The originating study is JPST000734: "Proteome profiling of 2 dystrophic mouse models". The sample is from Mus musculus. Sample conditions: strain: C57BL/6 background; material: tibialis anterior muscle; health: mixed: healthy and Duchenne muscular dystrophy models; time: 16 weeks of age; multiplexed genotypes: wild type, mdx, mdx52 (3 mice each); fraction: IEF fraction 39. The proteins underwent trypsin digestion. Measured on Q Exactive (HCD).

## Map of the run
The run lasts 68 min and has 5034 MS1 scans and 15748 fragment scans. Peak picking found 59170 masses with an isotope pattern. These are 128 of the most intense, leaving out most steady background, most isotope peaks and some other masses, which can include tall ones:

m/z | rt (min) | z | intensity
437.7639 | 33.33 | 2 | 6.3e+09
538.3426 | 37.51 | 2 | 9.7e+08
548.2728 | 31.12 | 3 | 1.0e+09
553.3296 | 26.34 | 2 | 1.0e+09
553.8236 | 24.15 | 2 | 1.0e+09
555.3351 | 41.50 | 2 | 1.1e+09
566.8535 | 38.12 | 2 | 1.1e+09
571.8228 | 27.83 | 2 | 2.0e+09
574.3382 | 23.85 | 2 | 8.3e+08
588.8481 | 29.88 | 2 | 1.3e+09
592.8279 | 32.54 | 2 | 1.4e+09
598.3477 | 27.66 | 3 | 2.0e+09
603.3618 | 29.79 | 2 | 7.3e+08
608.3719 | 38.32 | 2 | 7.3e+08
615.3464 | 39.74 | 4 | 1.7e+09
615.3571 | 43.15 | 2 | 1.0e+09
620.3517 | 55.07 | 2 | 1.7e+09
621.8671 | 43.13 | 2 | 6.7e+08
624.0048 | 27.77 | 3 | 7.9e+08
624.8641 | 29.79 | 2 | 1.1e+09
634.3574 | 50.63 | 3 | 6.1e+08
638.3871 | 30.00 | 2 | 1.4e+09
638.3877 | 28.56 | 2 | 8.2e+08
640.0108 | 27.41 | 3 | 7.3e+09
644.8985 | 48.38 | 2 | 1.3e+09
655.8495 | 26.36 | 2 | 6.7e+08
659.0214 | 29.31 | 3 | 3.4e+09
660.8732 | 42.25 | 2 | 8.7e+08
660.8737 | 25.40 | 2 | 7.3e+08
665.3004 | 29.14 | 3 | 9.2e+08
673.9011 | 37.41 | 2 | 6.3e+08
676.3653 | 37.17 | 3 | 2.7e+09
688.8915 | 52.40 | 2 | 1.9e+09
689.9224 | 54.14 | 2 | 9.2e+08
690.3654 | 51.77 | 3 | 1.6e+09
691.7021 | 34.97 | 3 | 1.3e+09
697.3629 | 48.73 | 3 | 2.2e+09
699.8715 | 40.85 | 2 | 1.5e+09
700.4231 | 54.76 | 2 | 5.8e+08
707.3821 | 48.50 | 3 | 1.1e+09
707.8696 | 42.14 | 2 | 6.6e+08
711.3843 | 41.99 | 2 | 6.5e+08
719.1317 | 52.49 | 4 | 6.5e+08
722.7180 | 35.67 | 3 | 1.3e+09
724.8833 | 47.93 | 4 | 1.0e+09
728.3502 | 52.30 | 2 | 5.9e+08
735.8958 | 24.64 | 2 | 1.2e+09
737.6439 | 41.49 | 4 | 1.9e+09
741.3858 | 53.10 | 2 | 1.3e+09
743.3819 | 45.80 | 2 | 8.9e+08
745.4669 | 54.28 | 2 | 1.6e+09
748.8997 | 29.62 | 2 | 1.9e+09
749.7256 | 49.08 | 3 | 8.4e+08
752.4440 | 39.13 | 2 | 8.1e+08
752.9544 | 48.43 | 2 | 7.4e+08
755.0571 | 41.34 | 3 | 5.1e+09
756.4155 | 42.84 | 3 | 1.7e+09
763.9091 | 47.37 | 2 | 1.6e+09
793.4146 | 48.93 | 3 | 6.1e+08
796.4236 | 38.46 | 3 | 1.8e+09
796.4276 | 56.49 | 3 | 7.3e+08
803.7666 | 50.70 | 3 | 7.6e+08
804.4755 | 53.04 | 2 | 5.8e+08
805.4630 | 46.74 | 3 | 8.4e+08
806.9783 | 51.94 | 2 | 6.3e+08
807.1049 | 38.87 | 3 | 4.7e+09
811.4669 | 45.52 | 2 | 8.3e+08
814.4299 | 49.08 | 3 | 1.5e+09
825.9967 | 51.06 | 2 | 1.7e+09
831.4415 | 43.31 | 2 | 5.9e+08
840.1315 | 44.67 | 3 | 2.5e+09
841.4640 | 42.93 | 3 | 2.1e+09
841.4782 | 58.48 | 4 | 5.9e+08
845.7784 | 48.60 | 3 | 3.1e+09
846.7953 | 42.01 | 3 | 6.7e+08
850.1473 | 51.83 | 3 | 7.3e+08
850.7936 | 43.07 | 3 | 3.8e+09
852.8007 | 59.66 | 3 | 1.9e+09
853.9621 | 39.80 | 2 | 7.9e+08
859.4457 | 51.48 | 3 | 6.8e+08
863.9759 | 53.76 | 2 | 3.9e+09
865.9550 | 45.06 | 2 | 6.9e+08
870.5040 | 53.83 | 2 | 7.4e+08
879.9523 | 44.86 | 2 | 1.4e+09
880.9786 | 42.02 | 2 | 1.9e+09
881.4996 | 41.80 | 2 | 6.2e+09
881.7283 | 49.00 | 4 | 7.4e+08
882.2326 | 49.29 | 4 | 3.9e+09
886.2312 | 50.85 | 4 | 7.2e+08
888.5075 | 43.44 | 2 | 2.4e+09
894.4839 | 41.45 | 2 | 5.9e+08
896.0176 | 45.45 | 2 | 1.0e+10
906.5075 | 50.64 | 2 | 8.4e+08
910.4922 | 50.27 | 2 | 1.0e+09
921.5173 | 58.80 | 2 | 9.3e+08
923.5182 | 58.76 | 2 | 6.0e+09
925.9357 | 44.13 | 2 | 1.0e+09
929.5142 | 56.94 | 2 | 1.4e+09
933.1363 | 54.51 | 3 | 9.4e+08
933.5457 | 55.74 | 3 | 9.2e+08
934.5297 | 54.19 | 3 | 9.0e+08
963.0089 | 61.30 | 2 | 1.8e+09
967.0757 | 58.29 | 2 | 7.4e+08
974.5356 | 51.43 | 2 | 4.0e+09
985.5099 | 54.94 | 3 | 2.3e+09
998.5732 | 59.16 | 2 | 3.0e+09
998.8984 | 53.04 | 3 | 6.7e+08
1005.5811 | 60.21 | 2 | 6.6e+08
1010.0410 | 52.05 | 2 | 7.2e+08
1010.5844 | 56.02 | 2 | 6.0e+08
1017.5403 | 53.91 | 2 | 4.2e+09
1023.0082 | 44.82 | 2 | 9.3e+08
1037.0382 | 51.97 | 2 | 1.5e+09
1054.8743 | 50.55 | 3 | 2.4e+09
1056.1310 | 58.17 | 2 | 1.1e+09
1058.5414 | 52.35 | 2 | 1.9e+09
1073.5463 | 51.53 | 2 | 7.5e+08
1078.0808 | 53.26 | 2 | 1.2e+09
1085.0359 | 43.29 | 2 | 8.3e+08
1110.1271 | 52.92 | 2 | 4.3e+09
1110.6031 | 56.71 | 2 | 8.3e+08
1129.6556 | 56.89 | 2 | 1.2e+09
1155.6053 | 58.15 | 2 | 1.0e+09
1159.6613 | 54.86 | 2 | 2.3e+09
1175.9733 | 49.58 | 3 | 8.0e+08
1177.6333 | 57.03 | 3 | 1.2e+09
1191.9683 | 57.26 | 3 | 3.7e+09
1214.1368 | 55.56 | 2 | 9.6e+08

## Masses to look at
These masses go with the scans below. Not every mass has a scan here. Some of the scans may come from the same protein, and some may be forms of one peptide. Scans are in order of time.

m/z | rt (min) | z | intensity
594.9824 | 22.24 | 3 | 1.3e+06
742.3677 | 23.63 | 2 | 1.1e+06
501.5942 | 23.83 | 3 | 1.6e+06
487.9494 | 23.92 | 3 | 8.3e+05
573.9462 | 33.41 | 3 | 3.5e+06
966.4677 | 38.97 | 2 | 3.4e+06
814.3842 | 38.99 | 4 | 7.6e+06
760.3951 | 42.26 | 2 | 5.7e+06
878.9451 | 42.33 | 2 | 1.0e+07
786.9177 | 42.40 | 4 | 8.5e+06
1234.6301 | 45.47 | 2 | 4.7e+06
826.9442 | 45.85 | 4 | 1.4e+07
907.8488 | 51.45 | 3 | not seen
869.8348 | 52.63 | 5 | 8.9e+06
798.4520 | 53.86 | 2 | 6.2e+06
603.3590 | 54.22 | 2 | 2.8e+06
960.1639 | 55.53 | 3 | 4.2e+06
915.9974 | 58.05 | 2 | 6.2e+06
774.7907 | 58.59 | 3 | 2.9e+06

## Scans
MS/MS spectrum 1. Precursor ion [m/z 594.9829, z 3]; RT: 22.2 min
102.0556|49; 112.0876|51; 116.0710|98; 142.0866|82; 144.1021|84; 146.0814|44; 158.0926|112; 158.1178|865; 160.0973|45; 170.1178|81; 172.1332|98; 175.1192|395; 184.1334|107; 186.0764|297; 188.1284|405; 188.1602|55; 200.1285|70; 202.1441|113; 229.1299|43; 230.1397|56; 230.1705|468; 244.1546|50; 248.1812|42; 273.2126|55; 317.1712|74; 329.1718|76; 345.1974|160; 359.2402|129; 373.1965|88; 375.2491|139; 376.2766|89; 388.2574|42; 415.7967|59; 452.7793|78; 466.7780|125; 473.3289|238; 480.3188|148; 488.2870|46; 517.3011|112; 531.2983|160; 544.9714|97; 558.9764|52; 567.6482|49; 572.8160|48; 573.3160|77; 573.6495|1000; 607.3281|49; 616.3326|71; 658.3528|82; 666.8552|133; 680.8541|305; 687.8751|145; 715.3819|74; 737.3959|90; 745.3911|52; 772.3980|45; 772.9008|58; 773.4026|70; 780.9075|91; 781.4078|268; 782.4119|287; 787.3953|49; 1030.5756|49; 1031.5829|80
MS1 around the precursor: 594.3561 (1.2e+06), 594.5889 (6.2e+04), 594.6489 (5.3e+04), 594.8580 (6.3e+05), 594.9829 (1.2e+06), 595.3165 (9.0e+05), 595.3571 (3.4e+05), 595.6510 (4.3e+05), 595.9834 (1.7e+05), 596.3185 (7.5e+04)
Peak labels: {"102.0556": "E immonium", "112.0876": "R-NH3 immonium", "158.0926": "y1-NH3", "175.1192": "y1", "229.1299": "y2-NH3", "230.1705": "intact tag", "345.1974": "b1", "359.2402": "y3", "466.7780": "b4²⁺", "488.2870": "y4", "531.2983": "b5²⁺", "573.6495": "precursor-CH4SO³⁺", "658.3528": "y6-CH4SO", "787.3953": "y7-CH4SO"}
Candidate: [TMT6plex]-DTK[TMT6plex]EEM[Oxidation]SELAR
ID confidence: good
Source protein: Unconventional myosin-XVIIIa (Myo18a, Q9JMH9)

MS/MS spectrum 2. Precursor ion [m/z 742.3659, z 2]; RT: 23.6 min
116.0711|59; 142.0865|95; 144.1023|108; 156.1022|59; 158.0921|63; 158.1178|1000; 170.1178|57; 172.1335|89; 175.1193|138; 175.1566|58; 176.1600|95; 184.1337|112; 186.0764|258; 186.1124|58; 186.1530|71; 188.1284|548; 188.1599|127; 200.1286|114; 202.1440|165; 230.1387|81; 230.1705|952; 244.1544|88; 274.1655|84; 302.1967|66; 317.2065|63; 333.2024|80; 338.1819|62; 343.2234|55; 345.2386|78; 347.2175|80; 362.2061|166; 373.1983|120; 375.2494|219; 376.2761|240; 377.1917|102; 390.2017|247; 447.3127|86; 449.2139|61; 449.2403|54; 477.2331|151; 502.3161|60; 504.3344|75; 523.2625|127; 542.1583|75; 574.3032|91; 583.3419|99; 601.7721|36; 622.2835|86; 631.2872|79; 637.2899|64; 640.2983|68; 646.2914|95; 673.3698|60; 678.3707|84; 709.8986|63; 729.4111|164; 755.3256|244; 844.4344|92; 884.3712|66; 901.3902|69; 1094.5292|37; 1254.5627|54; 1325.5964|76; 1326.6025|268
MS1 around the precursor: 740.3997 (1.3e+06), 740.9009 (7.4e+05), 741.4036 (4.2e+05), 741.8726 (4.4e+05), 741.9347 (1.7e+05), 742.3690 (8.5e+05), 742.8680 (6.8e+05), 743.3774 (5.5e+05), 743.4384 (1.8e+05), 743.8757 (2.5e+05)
Peak labels: {"230.1705": "intact tag", "362.2061": "a1", "376.2761": "y1", "390.2017": "b1", "447.3127": "y2", "449.2403": "a2", "477.2331": "b2", "583.3419": "y3-NH3", "622.2835": "b3-H2O", "640.2983": "b3", "729.4111": "y4", "755.3256": "b4", "844.4344": "y5", "884.3712": "b5", "1094.5292": "y7"}
Candidate: [TMT6plex]-C[Carbamidomethyl]SYDEH[Oxidation]AK[TMT6plex]
ID confidence: good
Source protein: Albumin (Alb, P07724)

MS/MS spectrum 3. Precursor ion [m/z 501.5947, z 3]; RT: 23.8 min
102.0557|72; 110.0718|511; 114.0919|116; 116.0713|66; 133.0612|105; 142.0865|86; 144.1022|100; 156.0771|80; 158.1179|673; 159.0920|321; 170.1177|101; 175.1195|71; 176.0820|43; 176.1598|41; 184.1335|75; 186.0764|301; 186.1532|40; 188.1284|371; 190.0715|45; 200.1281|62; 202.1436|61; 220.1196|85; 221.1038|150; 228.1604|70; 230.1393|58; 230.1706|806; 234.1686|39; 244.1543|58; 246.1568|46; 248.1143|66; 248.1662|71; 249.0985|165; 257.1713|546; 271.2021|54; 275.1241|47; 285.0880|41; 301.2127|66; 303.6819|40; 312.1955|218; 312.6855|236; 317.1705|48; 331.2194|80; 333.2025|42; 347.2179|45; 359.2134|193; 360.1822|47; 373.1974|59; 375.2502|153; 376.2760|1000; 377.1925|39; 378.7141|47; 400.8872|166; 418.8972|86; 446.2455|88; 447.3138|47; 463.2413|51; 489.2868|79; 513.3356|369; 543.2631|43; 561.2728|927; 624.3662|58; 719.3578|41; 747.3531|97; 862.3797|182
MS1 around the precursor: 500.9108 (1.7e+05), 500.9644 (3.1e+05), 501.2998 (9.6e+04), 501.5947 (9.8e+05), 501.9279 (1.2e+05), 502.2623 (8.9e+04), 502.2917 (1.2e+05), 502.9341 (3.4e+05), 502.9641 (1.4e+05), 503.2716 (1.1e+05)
Peak labels: {"102.0557": "E immonium", "110.0718": "H immonium", "159.0920": "W immonium", "230.1706": "intact tag", "257.1713": "y2²⁺", "312.6855": "y3-NH3²⁺", "331.2194": "a1", "359.2134": "b1", "376.2760": "y1", "378.7141": "y4²⁺", "446.2455": "b2", "463.2413": "y5-NH3²⁺", "513.3356": "y2", "543.2631": "b3-H2O", "561.2728": "b3", "624.3662": "y3-NH3", "719.3578": "a4", "747.3531": "b4", "862.3797": "b5"}
Candidate: [TMT6plex]-ESDWN[Deamidated]QHK[TMT6plex]
ID confidence: firm
Source protein: Myc box-dependent-interacting protein 1 (Bin1, O08539)

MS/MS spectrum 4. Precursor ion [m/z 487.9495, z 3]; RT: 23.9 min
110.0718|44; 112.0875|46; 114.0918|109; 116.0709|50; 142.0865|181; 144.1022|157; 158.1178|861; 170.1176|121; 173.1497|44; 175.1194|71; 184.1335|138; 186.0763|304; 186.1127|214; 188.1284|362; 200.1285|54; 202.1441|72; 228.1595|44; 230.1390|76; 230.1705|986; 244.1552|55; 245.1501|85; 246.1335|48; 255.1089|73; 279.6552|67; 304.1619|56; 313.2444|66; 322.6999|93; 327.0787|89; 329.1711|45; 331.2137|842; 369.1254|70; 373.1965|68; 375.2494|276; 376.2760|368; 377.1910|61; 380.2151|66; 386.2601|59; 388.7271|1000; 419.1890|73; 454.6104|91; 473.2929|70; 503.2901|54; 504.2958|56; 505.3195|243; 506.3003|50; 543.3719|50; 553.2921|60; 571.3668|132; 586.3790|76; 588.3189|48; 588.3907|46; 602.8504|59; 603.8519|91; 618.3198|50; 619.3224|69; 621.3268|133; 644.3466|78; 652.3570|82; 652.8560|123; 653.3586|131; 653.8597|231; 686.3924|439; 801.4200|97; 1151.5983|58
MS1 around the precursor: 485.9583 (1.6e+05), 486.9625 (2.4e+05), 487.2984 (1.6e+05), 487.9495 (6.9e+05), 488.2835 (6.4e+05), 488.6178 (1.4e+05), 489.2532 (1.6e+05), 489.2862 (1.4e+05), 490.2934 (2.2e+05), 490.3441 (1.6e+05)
Peak labels: {"112.0875": "R-NH3 immonium", "230.1705": "intact tag", "244.1552": "y2-H2O²⁺", "322.6999": "y3-NH3²⁺", "331.2137": "y3²⁺", "376.2760": "y1", "380.2151": "y4-NH3²⁺", "388.7271": "y4²⁺", "505.3195": "y2", "543.3719": "a2", "571.3668": "b2", "686.3924": "b3", "801.4200": "b4"}
Candidate: [TMT6plex]-LK[Succinyl]DDREK[TMT6plex]
ID confidence: good
Source protein: Cytoplasmic dynein 1 heavy chain 1 (Dync1h1, Q9JHU4)

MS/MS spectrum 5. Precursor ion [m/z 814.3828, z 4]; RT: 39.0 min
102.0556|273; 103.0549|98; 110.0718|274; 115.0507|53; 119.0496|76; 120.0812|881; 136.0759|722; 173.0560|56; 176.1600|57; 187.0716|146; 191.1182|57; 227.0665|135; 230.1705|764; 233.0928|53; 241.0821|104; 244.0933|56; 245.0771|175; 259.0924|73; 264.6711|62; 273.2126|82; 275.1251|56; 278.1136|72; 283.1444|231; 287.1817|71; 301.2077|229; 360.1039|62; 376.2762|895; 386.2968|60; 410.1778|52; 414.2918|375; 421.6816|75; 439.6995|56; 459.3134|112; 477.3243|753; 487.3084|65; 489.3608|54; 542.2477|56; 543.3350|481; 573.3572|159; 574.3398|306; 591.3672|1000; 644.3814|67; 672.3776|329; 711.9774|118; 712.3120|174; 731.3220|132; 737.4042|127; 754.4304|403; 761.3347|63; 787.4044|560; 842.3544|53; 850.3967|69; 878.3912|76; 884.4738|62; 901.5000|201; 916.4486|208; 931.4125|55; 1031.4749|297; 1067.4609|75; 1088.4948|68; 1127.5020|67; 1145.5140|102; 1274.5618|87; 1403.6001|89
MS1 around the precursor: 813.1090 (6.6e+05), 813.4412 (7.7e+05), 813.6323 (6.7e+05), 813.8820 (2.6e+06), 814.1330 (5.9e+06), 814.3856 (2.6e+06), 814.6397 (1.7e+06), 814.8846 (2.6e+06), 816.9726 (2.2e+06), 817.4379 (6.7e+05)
Peak labels: {"102.0556": "E immonium", "110.0718": "H immonium", "115.0507": "GG internal", "120.0812": "F immonium", "136.0759": "Y immonium", "173.0560": "DG internal", "187.0716": "GE internal", "227.0665": "ED-H2O internal", "230.1705": "intact tag", "241.0821": "EE-H2O internal", "244.0933": "GGE internal", "245.0771": "ED internal", "259.0924": "EE internal", "273.2126": "a1", "275.1251": "HH internal", "278.1136": "YN internal", "287.1817": "y3-H2O²⁺", "301.2077": "b1", "360.1039": "DED internal", "376.2762": "y1", "386.2968": "a2", "414.2918": "b2", "459.3134": "y2-H2O", "477.3243": "y2", "543.3350": "b3", "573.3572": "y3-H2O", "574.3398": "y3-NH3", "591.3672": "y3", "644.3814": "a4", "672.3776": "b4", "712.3120": "b18³⁺", "737.4042": "y4-NH3", "754.4304": "y4", "761.3347": "b19³⁺", "787.4044": "b5", "884.4738": "y5-NH3", "901.5000": "y5", "916.4486": "b6", "931.4125": "b15²⁺", "1031.4749": "b7", "1088.4948": "b8", "1127.5020": "b9-H2O", "1145.5140": "b9", "1274.5618": "b10", "1403.6001": "b11"}
Candidate: [TMT6plex]-ALEEDEDGGEEPSHHTGN[Deamidated]FAFYNTK[TMT6plex] as its M+1 isotope
ID confidence: tentative
Competing matches: [TMT6plex]-ALEEDEDGGEEPSHHTGNFAFYNTK[TMT6plex] as its M+2 isotope, speculative
A deamidated peptide is hard to tell from a heavier isotope of the unmodified one.
Source protein: Kelch-like protein 30 (Klhl30, Q8C3F7)

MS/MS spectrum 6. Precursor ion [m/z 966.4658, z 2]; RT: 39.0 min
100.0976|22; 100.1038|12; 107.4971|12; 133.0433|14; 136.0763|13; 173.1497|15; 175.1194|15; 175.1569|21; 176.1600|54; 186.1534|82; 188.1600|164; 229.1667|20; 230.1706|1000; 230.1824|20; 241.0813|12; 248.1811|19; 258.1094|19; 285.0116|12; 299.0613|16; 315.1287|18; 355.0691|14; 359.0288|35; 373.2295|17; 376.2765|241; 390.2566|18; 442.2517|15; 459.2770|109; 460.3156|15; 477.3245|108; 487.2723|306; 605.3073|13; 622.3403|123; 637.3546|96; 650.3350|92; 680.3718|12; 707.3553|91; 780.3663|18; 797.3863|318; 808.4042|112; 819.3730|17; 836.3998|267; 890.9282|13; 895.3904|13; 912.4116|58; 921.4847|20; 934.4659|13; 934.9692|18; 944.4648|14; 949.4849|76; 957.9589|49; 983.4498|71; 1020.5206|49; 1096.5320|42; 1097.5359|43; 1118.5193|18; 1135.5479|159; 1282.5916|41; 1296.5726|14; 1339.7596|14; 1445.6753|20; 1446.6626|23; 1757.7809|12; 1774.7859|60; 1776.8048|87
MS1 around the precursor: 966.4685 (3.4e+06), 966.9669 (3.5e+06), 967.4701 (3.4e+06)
Peak labels: {"133.0433": "C(cam) immonium", "136.0763": "Y immonium", "230.1706": "intact tag", "373.2295": "b1", "376.2765": "y1", "459.2770": "a2", "477.3245": "y2", "487.2723": "b2", "622.3403": "a3", "637.3546": "y3", "650.3350": "b3", "707.3553": "b4", "797.3863": "y4", "808.4042": "a5", "819.3730": "b5-NH3", "836.3998": "b5", "895.3904": "y5-NH3", "912.4116": "y5", "921.4847": "a6", "949.4849": "b6", "957.9589": "precursor-NH3²⁺", "983.4498": "y6", "1020.5206": "b7", "1096.5320": "y7", "1097.5359": "y7 isotope", "1118.5193": "b8-NH3", "1135.5479": "b8", "1282.5916": "y9"}
Candidate: [TMT6plex]-E[Methyl]NYGELADC[Carbamidomethyl]C[Carbamidomethyl]TK[TMT6plex]
ID confidence: good
Source protein: Albumin (Alb, P07724)

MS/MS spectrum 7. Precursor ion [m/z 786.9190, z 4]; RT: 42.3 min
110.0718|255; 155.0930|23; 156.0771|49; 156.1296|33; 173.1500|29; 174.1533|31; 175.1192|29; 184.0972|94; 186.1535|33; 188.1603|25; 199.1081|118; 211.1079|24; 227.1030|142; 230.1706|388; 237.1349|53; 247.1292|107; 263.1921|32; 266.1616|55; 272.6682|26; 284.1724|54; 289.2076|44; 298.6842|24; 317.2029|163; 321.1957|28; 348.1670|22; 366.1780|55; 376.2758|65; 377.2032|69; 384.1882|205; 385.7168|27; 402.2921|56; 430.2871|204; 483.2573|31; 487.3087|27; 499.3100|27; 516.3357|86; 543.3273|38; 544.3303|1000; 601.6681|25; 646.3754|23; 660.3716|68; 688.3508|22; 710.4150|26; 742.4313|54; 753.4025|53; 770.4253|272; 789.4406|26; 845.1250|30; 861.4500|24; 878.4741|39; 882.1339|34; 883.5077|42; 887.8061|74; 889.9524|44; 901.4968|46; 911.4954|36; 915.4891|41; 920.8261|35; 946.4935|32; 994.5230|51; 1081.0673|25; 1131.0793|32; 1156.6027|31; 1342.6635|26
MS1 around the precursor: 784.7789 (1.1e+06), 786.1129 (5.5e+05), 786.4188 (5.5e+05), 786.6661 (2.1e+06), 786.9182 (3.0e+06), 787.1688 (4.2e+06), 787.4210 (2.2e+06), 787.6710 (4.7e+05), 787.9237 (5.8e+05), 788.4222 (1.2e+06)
Peak labels: {"110.0718": "H immonium", "175.1192": "y1", "230.1706": "intact tag", "289.2076": "a1", "317.2029": "b1", "377.2032": "y7-NH3²⁺", "385.7168": "y7²⁺", "753.4025": "y7-NH3", "770.4253": "y7", "994.5230": "b7-H2O", "1156.6027": "y11", "1342.6635": "y13"}
Candidate: [TMT6plex]-SEPERSPHRPIERADAVDTGDRPGLR as its M+2 isotope
ID confidence: tentative
Source protein: 3',5'-cyclic-AMP phosphodiesterase 4A (Pde4a, O89084), if the peptide is right

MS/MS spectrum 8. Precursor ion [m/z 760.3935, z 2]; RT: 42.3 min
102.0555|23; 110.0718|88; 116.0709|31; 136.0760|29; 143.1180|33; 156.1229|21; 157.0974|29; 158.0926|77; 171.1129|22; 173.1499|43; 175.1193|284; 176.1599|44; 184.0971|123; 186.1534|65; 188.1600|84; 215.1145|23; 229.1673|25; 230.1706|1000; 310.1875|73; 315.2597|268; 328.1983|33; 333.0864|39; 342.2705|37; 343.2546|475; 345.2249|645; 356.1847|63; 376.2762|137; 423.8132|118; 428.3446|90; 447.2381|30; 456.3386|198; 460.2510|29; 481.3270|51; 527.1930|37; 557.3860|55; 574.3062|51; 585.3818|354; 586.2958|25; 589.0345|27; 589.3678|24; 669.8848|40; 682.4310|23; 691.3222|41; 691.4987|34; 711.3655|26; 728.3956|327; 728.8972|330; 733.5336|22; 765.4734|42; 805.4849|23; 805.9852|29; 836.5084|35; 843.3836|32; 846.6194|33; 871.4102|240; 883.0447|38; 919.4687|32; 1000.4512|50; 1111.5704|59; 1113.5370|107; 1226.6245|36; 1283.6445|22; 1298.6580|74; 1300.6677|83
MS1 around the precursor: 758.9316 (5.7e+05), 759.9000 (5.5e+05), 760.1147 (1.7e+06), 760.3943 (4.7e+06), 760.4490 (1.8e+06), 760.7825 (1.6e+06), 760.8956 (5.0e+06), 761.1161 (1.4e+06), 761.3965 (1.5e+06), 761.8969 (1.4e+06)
Peak labels: {"102.0555": "E immonium", "158.0926": "y1-NH3", "175.1193": "y1", "230.1706": "intact tag", "315.2597": "a1", "328.1983": "y3-NH3", "333.0864": "C[Carbamidomethyl]DG internal", "343.2546": "b1", "345.2249": "y3", "428.3446": "a2", "456.3386": "b2", "460.2510": "y4", "557.3860": "a3", "585.3818": "b3", "682.4310": "b4", "691.3222": "y6", "728.3956": "precursor-CH4SO²⁺", "728.8972": "precursor-CH4SO²⁺ isotope", "765.4734": "b5-CH4SO", "836.5084": "b6-CH4SO", "871.4102": "y8-CH4SO", "1000.4512": "y9-CH4SO", "1111.5704": "b8-CH4SO", "1113.5370": "y10-CH4SO"}
Candidate: [TMT6plex]-IIEPM[Oxidation]AC[Carbamidomethyl]DGLR
ID confidence: firm
Source protein: Calcium-transporting ATPase (Atp2b3, Q0VF55)

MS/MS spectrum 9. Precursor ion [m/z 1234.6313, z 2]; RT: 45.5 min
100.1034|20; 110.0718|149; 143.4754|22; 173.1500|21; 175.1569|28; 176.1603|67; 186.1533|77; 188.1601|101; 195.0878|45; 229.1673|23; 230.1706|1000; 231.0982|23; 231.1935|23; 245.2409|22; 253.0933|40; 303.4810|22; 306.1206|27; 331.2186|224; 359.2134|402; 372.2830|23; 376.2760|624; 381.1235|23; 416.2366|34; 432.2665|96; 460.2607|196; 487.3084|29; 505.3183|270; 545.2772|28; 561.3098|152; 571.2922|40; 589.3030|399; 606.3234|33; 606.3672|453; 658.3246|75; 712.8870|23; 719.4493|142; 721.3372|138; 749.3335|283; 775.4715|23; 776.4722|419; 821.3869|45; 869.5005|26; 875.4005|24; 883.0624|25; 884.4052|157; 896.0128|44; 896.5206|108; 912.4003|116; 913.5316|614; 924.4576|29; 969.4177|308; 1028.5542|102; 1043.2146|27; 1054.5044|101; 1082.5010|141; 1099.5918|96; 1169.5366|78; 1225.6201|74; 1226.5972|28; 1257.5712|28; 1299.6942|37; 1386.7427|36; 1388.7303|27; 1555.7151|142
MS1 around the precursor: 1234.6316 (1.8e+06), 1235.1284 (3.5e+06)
Peak labels: {"110.0718": "H immonium", "195.0878": "HG internal", "230.1706": "intact tag", "231.0982": "TE internal", "253.0933": "DH internal", "331.2186": "a1", "359.2134": "b1", "376.2760": "y1", "381.1235": "C[Carbamidomethyl]YG internal", "432.2665": "a2", "460.2607": "b2", "487.3084": "y2-H2O", "505.3183": "y2", "561.3098": "a3", "571.2922": "b3-H2O", "589.3030": "b3", "606.3672": "y3", "719.4493": "y4", "721.3372": "a4", "749.3335": "b4", "776.4722": "y5", "875.4005": "b14²⁺", "884.4052": "a5", "912.4003": "b5", "913.5316": "y6", "969.4177": "b6", "1028.5542": "y7", "1054.5044": "a7", "1082.5010": "b7", "1099.5918": "y8", "1169.5366": "b8", "1225.6201": "precursor-H2O²⁺", "1386.7427": "y11", "1555.7151": "b12"}
Candidate: [TMT6plex]-ETEC[Carbamidomethyl]YGLSSLADHGITEK[TMT6plex]
ID confidence: firm
Source protein: Protein phosphatase 1 regulatory subunit 3A (Ppp1r3a, Q99MR9)

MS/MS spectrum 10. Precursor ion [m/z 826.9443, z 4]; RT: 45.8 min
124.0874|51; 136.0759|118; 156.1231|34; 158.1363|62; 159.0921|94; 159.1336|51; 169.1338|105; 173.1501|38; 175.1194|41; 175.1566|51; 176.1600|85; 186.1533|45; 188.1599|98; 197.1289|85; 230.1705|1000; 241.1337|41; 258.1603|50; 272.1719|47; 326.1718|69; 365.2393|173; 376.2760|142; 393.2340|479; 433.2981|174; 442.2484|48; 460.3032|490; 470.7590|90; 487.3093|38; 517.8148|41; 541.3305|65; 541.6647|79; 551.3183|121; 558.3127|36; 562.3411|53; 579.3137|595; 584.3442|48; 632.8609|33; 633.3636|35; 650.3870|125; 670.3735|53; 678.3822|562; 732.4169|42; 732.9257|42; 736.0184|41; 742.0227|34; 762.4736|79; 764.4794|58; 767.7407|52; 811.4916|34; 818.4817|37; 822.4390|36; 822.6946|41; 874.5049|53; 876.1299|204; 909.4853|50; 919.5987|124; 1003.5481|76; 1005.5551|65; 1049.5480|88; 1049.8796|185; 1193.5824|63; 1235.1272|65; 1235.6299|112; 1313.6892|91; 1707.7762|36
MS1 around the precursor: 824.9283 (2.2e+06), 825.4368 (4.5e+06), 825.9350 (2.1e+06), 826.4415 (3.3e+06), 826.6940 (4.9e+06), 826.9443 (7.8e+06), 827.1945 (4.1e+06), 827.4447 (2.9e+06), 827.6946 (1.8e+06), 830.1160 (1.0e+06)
Peak labels: {"136.0759": "Y immonium", "159.0921": "W immonium", "169.1338": "VP-CO internal", "197.1289": "VP internal", "230.1705": "intact tag", "326.1718": "PVE internal", "365.2393": "a1", "376.2760": "y1", "393.2340": "b1", "433.2981": "y2", "460.3032": "y4²⁺", "487.3093": "EK[TMT6plex] internal", "517.8148": "y5²⁺", "541.3305": "y8³⁺", "541.6647": "y8³⁺ isotope", "551.3183": "a2", "562.3411": "y3", "579.3137": "b2", "584.3442": "y9³⁺", "632.8609": "y7²⁺", "633.3636": "y7²⁺ isotope", "650.3870": "a3", "670.3735": "y11³⁺", "678.3822": "b3", "767.7407": "y13³⁺", "811.4916": "y8²⁺", "822.4390": "precursor-NH3⁴⁺", "822.6946": "precursor-NH3⁴⁺ isotope", "874.5049": "b5", "876.1299": "y16³⁺", "919.5987": "y4", "1003.5481": "b6", "1313.6892": "y16²⁺"}
Candidate: [TMT6plex]-YWVPVEYEEEEK[TMT6plex]TEDK[TMT6plex]EGK[TMT6plex] as its M+1 isotope
ID confidence: firm
Source protein: Protein flightless-1 homolog (Flii, Q9JJ28)

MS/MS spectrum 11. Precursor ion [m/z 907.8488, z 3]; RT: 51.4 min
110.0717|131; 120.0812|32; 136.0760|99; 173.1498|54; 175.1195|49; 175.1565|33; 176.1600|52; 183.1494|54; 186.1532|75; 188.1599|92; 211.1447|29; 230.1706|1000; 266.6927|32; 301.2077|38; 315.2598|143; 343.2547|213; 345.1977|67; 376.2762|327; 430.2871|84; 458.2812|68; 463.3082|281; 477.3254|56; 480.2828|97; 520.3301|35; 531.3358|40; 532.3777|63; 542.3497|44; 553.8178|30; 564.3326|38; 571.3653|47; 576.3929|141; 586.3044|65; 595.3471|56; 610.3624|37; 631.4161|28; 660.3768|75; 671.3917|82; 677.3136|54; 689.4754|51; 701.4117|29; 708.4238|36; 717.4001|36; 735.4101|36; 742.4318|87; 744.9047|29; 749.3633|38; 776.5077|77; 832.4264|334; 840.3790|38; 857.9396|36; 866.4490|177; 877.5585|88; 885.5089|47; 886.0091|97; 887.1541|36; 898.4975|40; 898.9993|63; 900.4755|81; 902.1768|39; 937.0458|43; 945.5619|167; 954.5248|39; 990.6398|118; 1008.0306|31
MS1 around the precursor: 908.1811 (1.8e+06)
Peak labels: {"230.1706": "intact tag", "315.2598": "a1", "343.2547": "b1", "376.2762": "y1", "430.2871": "b2", "463.3082": "y2", "531.3358": "b3", "576.3929": "y3", "595.3471": "b7²⁺", "660.3768": "b4", "689.4754": "y4", "717.4001": "b5", "744.9047": "b10²⁺", "776.5077": "y5", "832.4264": "b6", "857.9396": "b12-NH3²⁺", "866.4490": "b12²⁺", "877.5585": "y6", "902.1768": "precursor-NH3³⁺", "937.0458": "y13-NH3²⁺", "945.5619": "y13²⁺", "990.6398": "y7", "1008.0306": "b15-H2O²⁺"}
Candidate: [TMT6plex]-ISTEGDK[TMT6plex]ANNQDLTSLLSK[TMT6plex]
ID confidence: firm
Source protein: Protein phosphatase 1 regulatory subunit 3A (Ppp1r3a, Q99MR9)

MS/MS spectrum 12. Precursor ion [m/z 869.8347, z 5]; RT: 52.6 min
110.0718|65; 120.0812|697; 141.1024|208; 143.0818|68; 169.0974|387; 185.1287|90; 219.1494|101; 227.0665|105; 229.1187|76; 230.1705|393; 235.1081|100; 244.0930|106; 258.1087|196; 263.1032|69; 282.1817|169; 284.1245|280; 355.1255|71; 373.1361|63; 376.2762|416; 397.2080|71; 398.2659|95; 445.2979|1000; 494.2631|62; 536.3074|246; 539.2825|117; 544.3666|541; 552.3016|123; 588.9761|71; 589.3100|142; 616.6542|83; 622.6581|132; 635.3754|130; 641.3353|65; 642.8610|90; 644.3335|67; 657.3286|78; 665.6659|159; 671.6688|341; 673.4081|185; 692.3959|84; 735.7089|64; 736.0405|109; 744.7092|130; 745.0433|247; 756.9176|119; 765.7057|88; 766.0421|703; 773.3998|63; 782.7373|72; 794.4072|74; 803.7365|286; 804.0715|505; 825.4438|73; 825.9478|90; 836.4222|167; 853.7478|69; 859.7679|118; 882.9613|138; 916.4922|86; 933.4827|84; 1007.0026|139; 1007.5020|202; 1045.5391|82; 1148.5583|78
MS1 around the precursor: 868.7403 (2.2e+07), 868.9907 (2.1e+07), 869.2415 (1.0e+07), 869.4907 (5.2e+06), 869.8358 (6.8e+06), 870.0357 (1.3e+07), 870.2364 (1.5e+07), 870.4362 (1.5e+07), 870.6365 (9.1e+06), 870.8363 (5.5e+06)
Peak labels: {"110.0718": "H immonium", "120.0812": "F immonium", "230.1705": "intact tag", "258.1087": "AAD internal", "282.1817": "LPA internal", "284.1245": "PAD internal", "355.1255": "EDQ-H2O internal", "373.1361": "EDQ internal", "376.2762": "y1", "397.2080": "PADL internal", "398.2659": "b3²⁺", "494.2631": "PADLP internal", "536.3074": "y2", "539.2825": "PAIAAD internal", "588.9761": "b11³⁺", "589.3100": "b11³⁺ isotope", "622.6581": "b12³⁺", "635.3754": "y3", "642.8610": "b7²⁺", "692.3959": "b8²⁺", "756.9176": "b9²⁺", "825.4438": "b10²⁺", "825.9478": "b10²⁺ isotope", "882.9613": "b11²⁺", "933.4827": "b12²⁺", "1007.5020": "y6"}
Candidate: [TMT6plex]-K[TMT6plex]AHC[Carbamidomethyl]LSEVEHDTM[Dioxidation]PADLPAIAADFVEDQEVC[Carbamidomethyl]K[TMT6plex]
ID confidence: speculative
Source protein: Albumin (Alb, P07724), if the peptide is right

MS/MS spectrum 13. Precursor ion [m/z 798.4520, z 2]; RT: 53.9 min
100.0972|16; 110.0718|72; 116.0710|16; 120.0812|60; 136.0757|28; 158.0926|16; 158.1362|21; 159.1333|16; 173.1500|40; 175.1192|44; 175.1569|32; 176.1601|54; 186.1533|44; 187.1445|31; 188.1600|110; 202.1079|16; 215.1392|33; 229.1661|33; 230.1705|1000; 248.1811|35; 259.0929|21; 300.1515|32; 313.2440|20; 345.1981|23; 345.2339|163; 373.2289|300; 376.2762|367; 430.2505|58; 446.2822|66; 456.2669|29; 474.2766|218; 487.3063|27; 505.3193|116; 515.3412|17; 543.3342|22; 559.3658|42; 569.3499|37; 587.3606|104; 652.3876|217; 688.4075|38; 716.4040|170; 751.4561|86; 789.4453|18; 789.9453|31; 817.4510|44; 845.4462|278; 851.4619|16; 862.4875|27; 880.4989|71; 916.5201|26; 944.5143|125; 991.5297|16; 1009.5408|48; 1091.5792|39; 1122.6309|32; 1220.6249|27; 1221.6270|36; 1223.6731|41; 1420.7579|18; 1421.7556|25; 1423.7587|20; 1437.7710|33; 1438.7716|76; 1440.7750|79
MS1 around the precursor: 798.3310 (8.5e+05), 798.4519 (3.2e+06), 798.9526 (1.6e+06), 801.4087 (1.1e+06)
Peak labels: {"120.0812": "F immonium", "187.1445": "TL-CO internal", "215.1392": "TL internal", "230.1705": "intact tag", "259.0929": "EE internal", "345.2339": "a1", "373.2289": "b1", "376.2762": "y1", "446.2822": "a2", "456.2669": "b2-H2O", "474.2766": "b2", "487.3063": "y2-H2O", "505.3193": "y2", "559.3658": "a3", "569.3499": "b3-H2O", "587.3606": "b3", "652.3876": "y3", "688.4075": "a4", "716.4040": "b4", "751.4561": "y4", "789.4453": "precursor-H2O²⁺", "789.9453": "precursor-NH3²⁺", "817.4510": "a5", "845.4462": "b5", "862.4875": "y5-H2O", "880.4989": "y5", "916.5201": "a6", "944.5143": "b6", "991.5297": "y6-H2O", "1009.5408": "y6", "1091.5792": "b7", "1122.6309": "y7", "1220.6249": "b8", "1221.6270": "b8 isotope", "1223.6731": "y8"}
Candidate: [TMT6plex]-E[Methyl]TLEEVFEK[TMT6plex]
ID confidence: good
Source protein: Nucleolin (Ncl, P09405)

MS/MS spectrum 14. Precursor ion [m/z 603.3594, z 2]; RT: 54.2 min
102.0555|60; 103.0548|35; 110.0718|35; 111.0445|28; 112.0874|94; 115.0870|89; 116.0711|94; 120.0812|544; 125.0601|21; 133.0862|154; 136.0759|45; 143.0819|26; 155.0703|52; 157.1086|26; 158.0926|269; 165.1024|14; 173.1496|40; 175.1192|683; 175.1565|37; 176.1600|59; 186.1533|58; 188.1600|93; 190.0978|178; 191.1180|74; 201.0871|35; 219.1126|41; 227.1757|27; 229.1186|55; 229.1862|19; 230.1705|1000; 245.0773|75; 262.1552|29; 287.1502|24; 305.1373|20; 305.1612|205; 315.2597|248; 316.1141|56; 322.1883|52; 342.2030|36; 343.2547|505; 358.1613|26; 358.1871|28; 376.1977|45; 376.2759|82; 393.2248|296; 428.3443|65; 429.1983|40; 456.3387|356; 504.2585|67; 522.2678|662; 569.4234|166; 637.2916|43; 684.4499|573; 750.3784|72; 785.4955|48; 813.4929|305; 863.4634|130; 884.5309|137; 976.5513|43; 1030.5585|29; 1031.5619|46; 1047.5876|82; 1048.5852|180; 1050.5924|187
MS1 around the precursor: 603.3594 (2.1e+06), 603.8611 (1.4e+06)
Peak labels: {"102.0555": "E immonium", "112.0874": "R-NH3 immonium", "120.0812": "F immonium", "157.1086": "y1-H2O", "158.0926": "y1-NH3", "175.1192": "y1", "191.1180": "AF-CO internal", "201.0871": "EA internal", "219.1126": "AF internal", "227.1757": "IL internal", "229.1186": "LD internal", "230.1705": "intact tag", "245.0773": "DE internal", "305.1612": "y2-NH3", "315.2597": "a1", "316.1141": "DEA internal", "322.1883": "y2", "342.2030": "ILD internal", "343.2547": "b1", "358.1613": "LDE internal", "376.1977": "y3-NH3", "393.2248": "y3", "428.3443": "a2", "429.1983": "LDEA internal", "456.3387": "b2", "504.2585": "y4-H2O", "522.2678": "y4", "569.4234": "b3", "637.2916": "y5", "684.4499": "b4", "750.3784": "y6", "785.4955": "a5", "813.4929": "b5", "863.4634": "y7", "884.5309": "b6"}
Candidate: [TMT6plex]-LILDEAFR
ID confidence: firm
Source protein: Kelch-like protein 25 (Klhl25, Q8R2P1)

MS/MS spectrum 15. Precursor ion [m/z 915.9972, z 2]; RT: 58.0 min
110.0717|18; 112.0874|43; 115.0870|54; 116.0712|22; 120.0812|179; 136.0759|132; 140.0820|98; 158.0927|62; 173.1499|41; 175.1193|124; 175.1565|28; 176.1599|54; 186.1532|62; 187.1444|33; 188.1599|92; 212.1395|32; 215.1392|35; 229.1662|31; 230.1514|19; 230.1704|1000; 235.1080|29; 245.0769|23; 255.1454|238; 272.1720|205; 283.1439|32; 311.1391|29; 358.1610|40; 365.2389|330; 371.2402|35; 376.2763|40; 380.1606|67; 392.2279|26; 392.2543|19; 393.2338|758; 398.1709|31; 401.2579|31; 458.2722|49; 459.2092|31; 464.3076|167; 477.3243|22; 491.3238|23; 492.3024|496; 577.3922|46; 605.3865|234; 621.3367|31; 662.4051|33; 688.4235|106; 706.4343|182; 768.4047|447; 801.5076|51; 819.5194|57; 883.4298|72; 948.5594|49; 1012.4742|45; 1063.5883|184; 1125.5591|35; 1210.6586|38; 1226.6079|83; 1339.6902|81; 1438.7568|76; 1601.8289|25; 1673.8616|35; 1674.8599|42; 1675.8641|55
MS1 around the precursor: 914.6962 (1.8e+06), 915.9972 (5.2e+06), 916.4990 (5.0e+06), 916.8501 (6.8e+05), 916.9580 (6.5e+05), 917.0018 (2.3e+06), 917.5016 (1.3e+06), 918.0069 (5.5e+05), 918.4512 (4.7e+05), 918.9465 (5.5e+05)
Peak labels: {"112.0874": "R-NH3 immonium", "120.0812": "F immonium", "136.0759": "Y immonium", "158.0927": "y1-NH3", "175.1193": "y1", "187.1444": "IT-CO internal", "215.1392": "IT internal", "230.1704": "intact tag", "245.0769": "ED internal", "255.1454": "y2-NH3", "272.1720": "y2", "283.1439": "FY-CO internal", "311.1391": "FY internal", "358.1610": "IED internal", "365.2389": "a1", "371.2402": "y3", "380.1606": "FYS-H2O internal", "393.2338": "b1", "398.1709": "FYS internal", "458.2722": "y4", "459.2092": "TIED internal", "464.3076": "a2", "492.3024": "b2", "577.3922": "a3", "605.3865": "b3", "621.3367": "y5", "688.4235": "b4-H2O", "706.4343": "b4", "768.4047": "y6", "801.5076": "b5-H2O", "819.5194": "b5", "883.4298": "y7", "948.5594": "b6", "1012.4742": "y8", "1063.5883": "b7", "1125.5591": "y9", "1210.6586": "b8", "1226.6079": "y10", "1339.6902": "y11", "1438.7568": "y12"}
Candidate: [TMT6plex]-YVITIEDFYSVPR
ID confidence: firm
Source protein: Ubiquitin carboxyl-terminal hydrolase 24 (Usp24, B1AY13)

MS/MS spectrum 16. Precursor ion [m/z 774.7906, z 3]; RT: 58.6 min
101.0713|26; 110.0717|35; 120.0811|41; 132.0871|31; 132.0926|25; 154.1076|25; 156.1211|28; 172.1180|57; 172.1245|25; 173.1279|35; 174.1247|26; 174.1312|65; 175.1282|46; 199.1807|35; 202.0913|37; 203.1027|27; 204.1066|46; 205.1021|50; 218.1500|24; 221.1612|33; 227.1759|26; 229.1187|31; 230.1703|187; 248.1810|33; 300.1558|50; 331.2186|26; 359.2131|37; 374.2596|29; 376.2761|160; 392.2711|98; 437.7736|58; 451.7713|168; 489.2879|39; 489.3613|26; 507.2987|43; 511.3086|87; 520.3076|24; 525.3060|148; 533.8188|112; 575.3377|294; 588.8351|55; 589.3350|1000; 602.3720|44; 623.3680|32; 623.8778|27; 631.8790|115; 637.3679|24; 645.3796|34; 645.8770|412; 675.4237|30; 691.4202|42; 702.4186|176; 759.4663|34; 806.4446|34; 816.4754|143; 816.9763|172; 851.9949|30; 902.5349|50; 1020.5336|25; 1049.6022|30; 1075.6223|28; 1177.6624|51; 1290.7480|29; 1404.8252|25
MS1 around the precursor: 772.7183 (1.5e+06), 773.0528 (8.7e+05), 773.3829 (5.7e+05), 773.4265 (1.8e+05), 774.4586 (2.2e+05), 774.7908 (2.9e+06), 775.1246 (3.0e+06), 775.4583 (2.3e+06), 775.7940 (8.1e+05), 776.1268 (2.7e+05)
Peak labels: {"230.1703": "intact tag", "300.1558": "GLE internal", "331.2186": "a1", "359.2131": "b1", "376.2761": "y1", "507.2987": "b5-H2O²⁺", "589.3350": "y9²⁺", "623.3680": "b7²⁺", "637.3679": "y10-NH3²⁺", "645.8770": "y10²⁺", "675.4237": "y4", "1177.6624": "y9", "1290.7480": "y10"}
Candidate: [TMT6plex]-EK[TMT6plex]NNSITSSARGLEK[TMT6plex] as its M+1 isotope
ID confidence: speculative
Source protein: Mitotic spindle assembly checkpoint protein MAD1 (Mad1l1, Q9WTX8), if the peptide is right

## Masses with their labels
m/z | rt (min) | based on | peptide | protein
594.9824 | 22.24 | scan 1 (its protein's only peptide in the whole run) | [TMT6plex]-DTK[TMT6plex]EEM[Oxidation]SELAR | Myo18a (rests on one peptide)
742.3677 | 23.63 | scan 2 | [TMT6plex]-C[Carbamidomethyl]SYDEH[Oxidation]AK[TMT6plex] | Alb
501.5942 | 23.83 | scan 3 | [TMT6plex]-ESDWN[Deamidated]QHK[TMT6plex] | Bin1
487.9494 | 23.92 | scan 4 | [TMT6plex]-LK[Succinyl]DDREK[TMT6plex] | Dync1h1
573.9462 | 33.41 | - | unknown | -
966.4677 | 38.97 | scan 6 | [TMT6plex]-E[Methyl]NYGELADC[Carbamidomethyl]C[Carbamidomethyl]TK[TMT6plex] | Alb
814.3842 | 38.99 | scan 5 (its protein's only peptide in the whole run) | [TMT6plex]-ALEEDEDGGEEPSHHTGN[Deamidated]FAFYNTK[TMT6plex] as its M+1 isotope (uncertain) | Klhl30 (rests on one peptide)
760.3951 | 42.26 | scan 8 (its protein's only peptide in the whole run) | [TMT6plex]-IIEPM[Oxidation]AC[Carbamidomethyl]DGLR | Atp2b3 (rests on one peptide)
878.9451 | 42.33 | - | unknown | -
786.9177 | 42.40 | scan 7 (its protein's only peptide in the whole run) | [TMT6plex]-SEPERSPHRPIERADAVDTGDRPGLR as its M+2 isotope (uncertain) | Pde4a, if the peptide is right (rests on one peptide)
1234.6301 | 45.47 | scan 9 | [TMT6plex]-ETEC[Carbamidomethyl]YGLSSLADHGITEK[TMT6plex] | Ppp1r3a
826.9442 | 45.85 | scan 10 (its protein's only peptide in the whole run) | [TMT6plex]-YWVPVEYEEEEK[TMT6plex]TEDK[TMT6plex]EGK[TMT6plex] as its M+1 isotope | Flii (rests on one peptide)
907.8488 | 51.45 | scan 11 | [TMT6plex]-ISTEGDK[TMT6plex]ANNQDLTSLLSK[TMT6plex] | Ppp1r3a
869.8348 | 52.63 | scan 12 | [TMT6plex]-K[TMT6plex]AHC[Carbamidomethyl]LSEVEHDTM[Dioxidation]PADLPAIAADFVEDQEVC[Carbamidomethyl]K[TMT6plex] (only a guess) | Alb, if the peptide is right
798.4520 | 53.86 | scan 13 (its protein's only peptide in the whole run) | [TMT6plex]-E[Methyl]TLEEVFEK[TMT6plex] | Ncl (rests on one peptide)
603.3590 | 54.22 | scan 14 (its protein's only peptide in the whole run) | [TMT6plex]-LILDEAFR | Klhl25 (rests on one peptide)
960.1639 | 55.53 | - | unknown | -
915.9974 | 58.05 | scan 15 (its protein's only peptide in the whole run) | [TMT6plex]-YVITIEDFYSVPR | Usp24 (rests on one peptide)
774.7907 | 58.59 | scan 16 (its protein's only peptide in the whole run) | [TMT6plex]-EK[TMT6plex]NNSITSSARGLEK[TMT6plex] as its M+1 isotope (only a guess) | Mad1l1, if the peptide is right (rests on one peptide)

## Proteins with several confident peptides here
- Scans 2 and 6: 2 peptides of Albumin (Alb, P07724). These scans cover residues 58-65 and 106-117 of its 608 residues. Scan 12 may belong here too.
- Scans 9 and 11: 2 peptides of Protein phosphatase 1 regulatory subunit 3A (Ppp1r3a, Q99MR9). These scans cover residues 535-553 and 684-701 of its 1089 residues.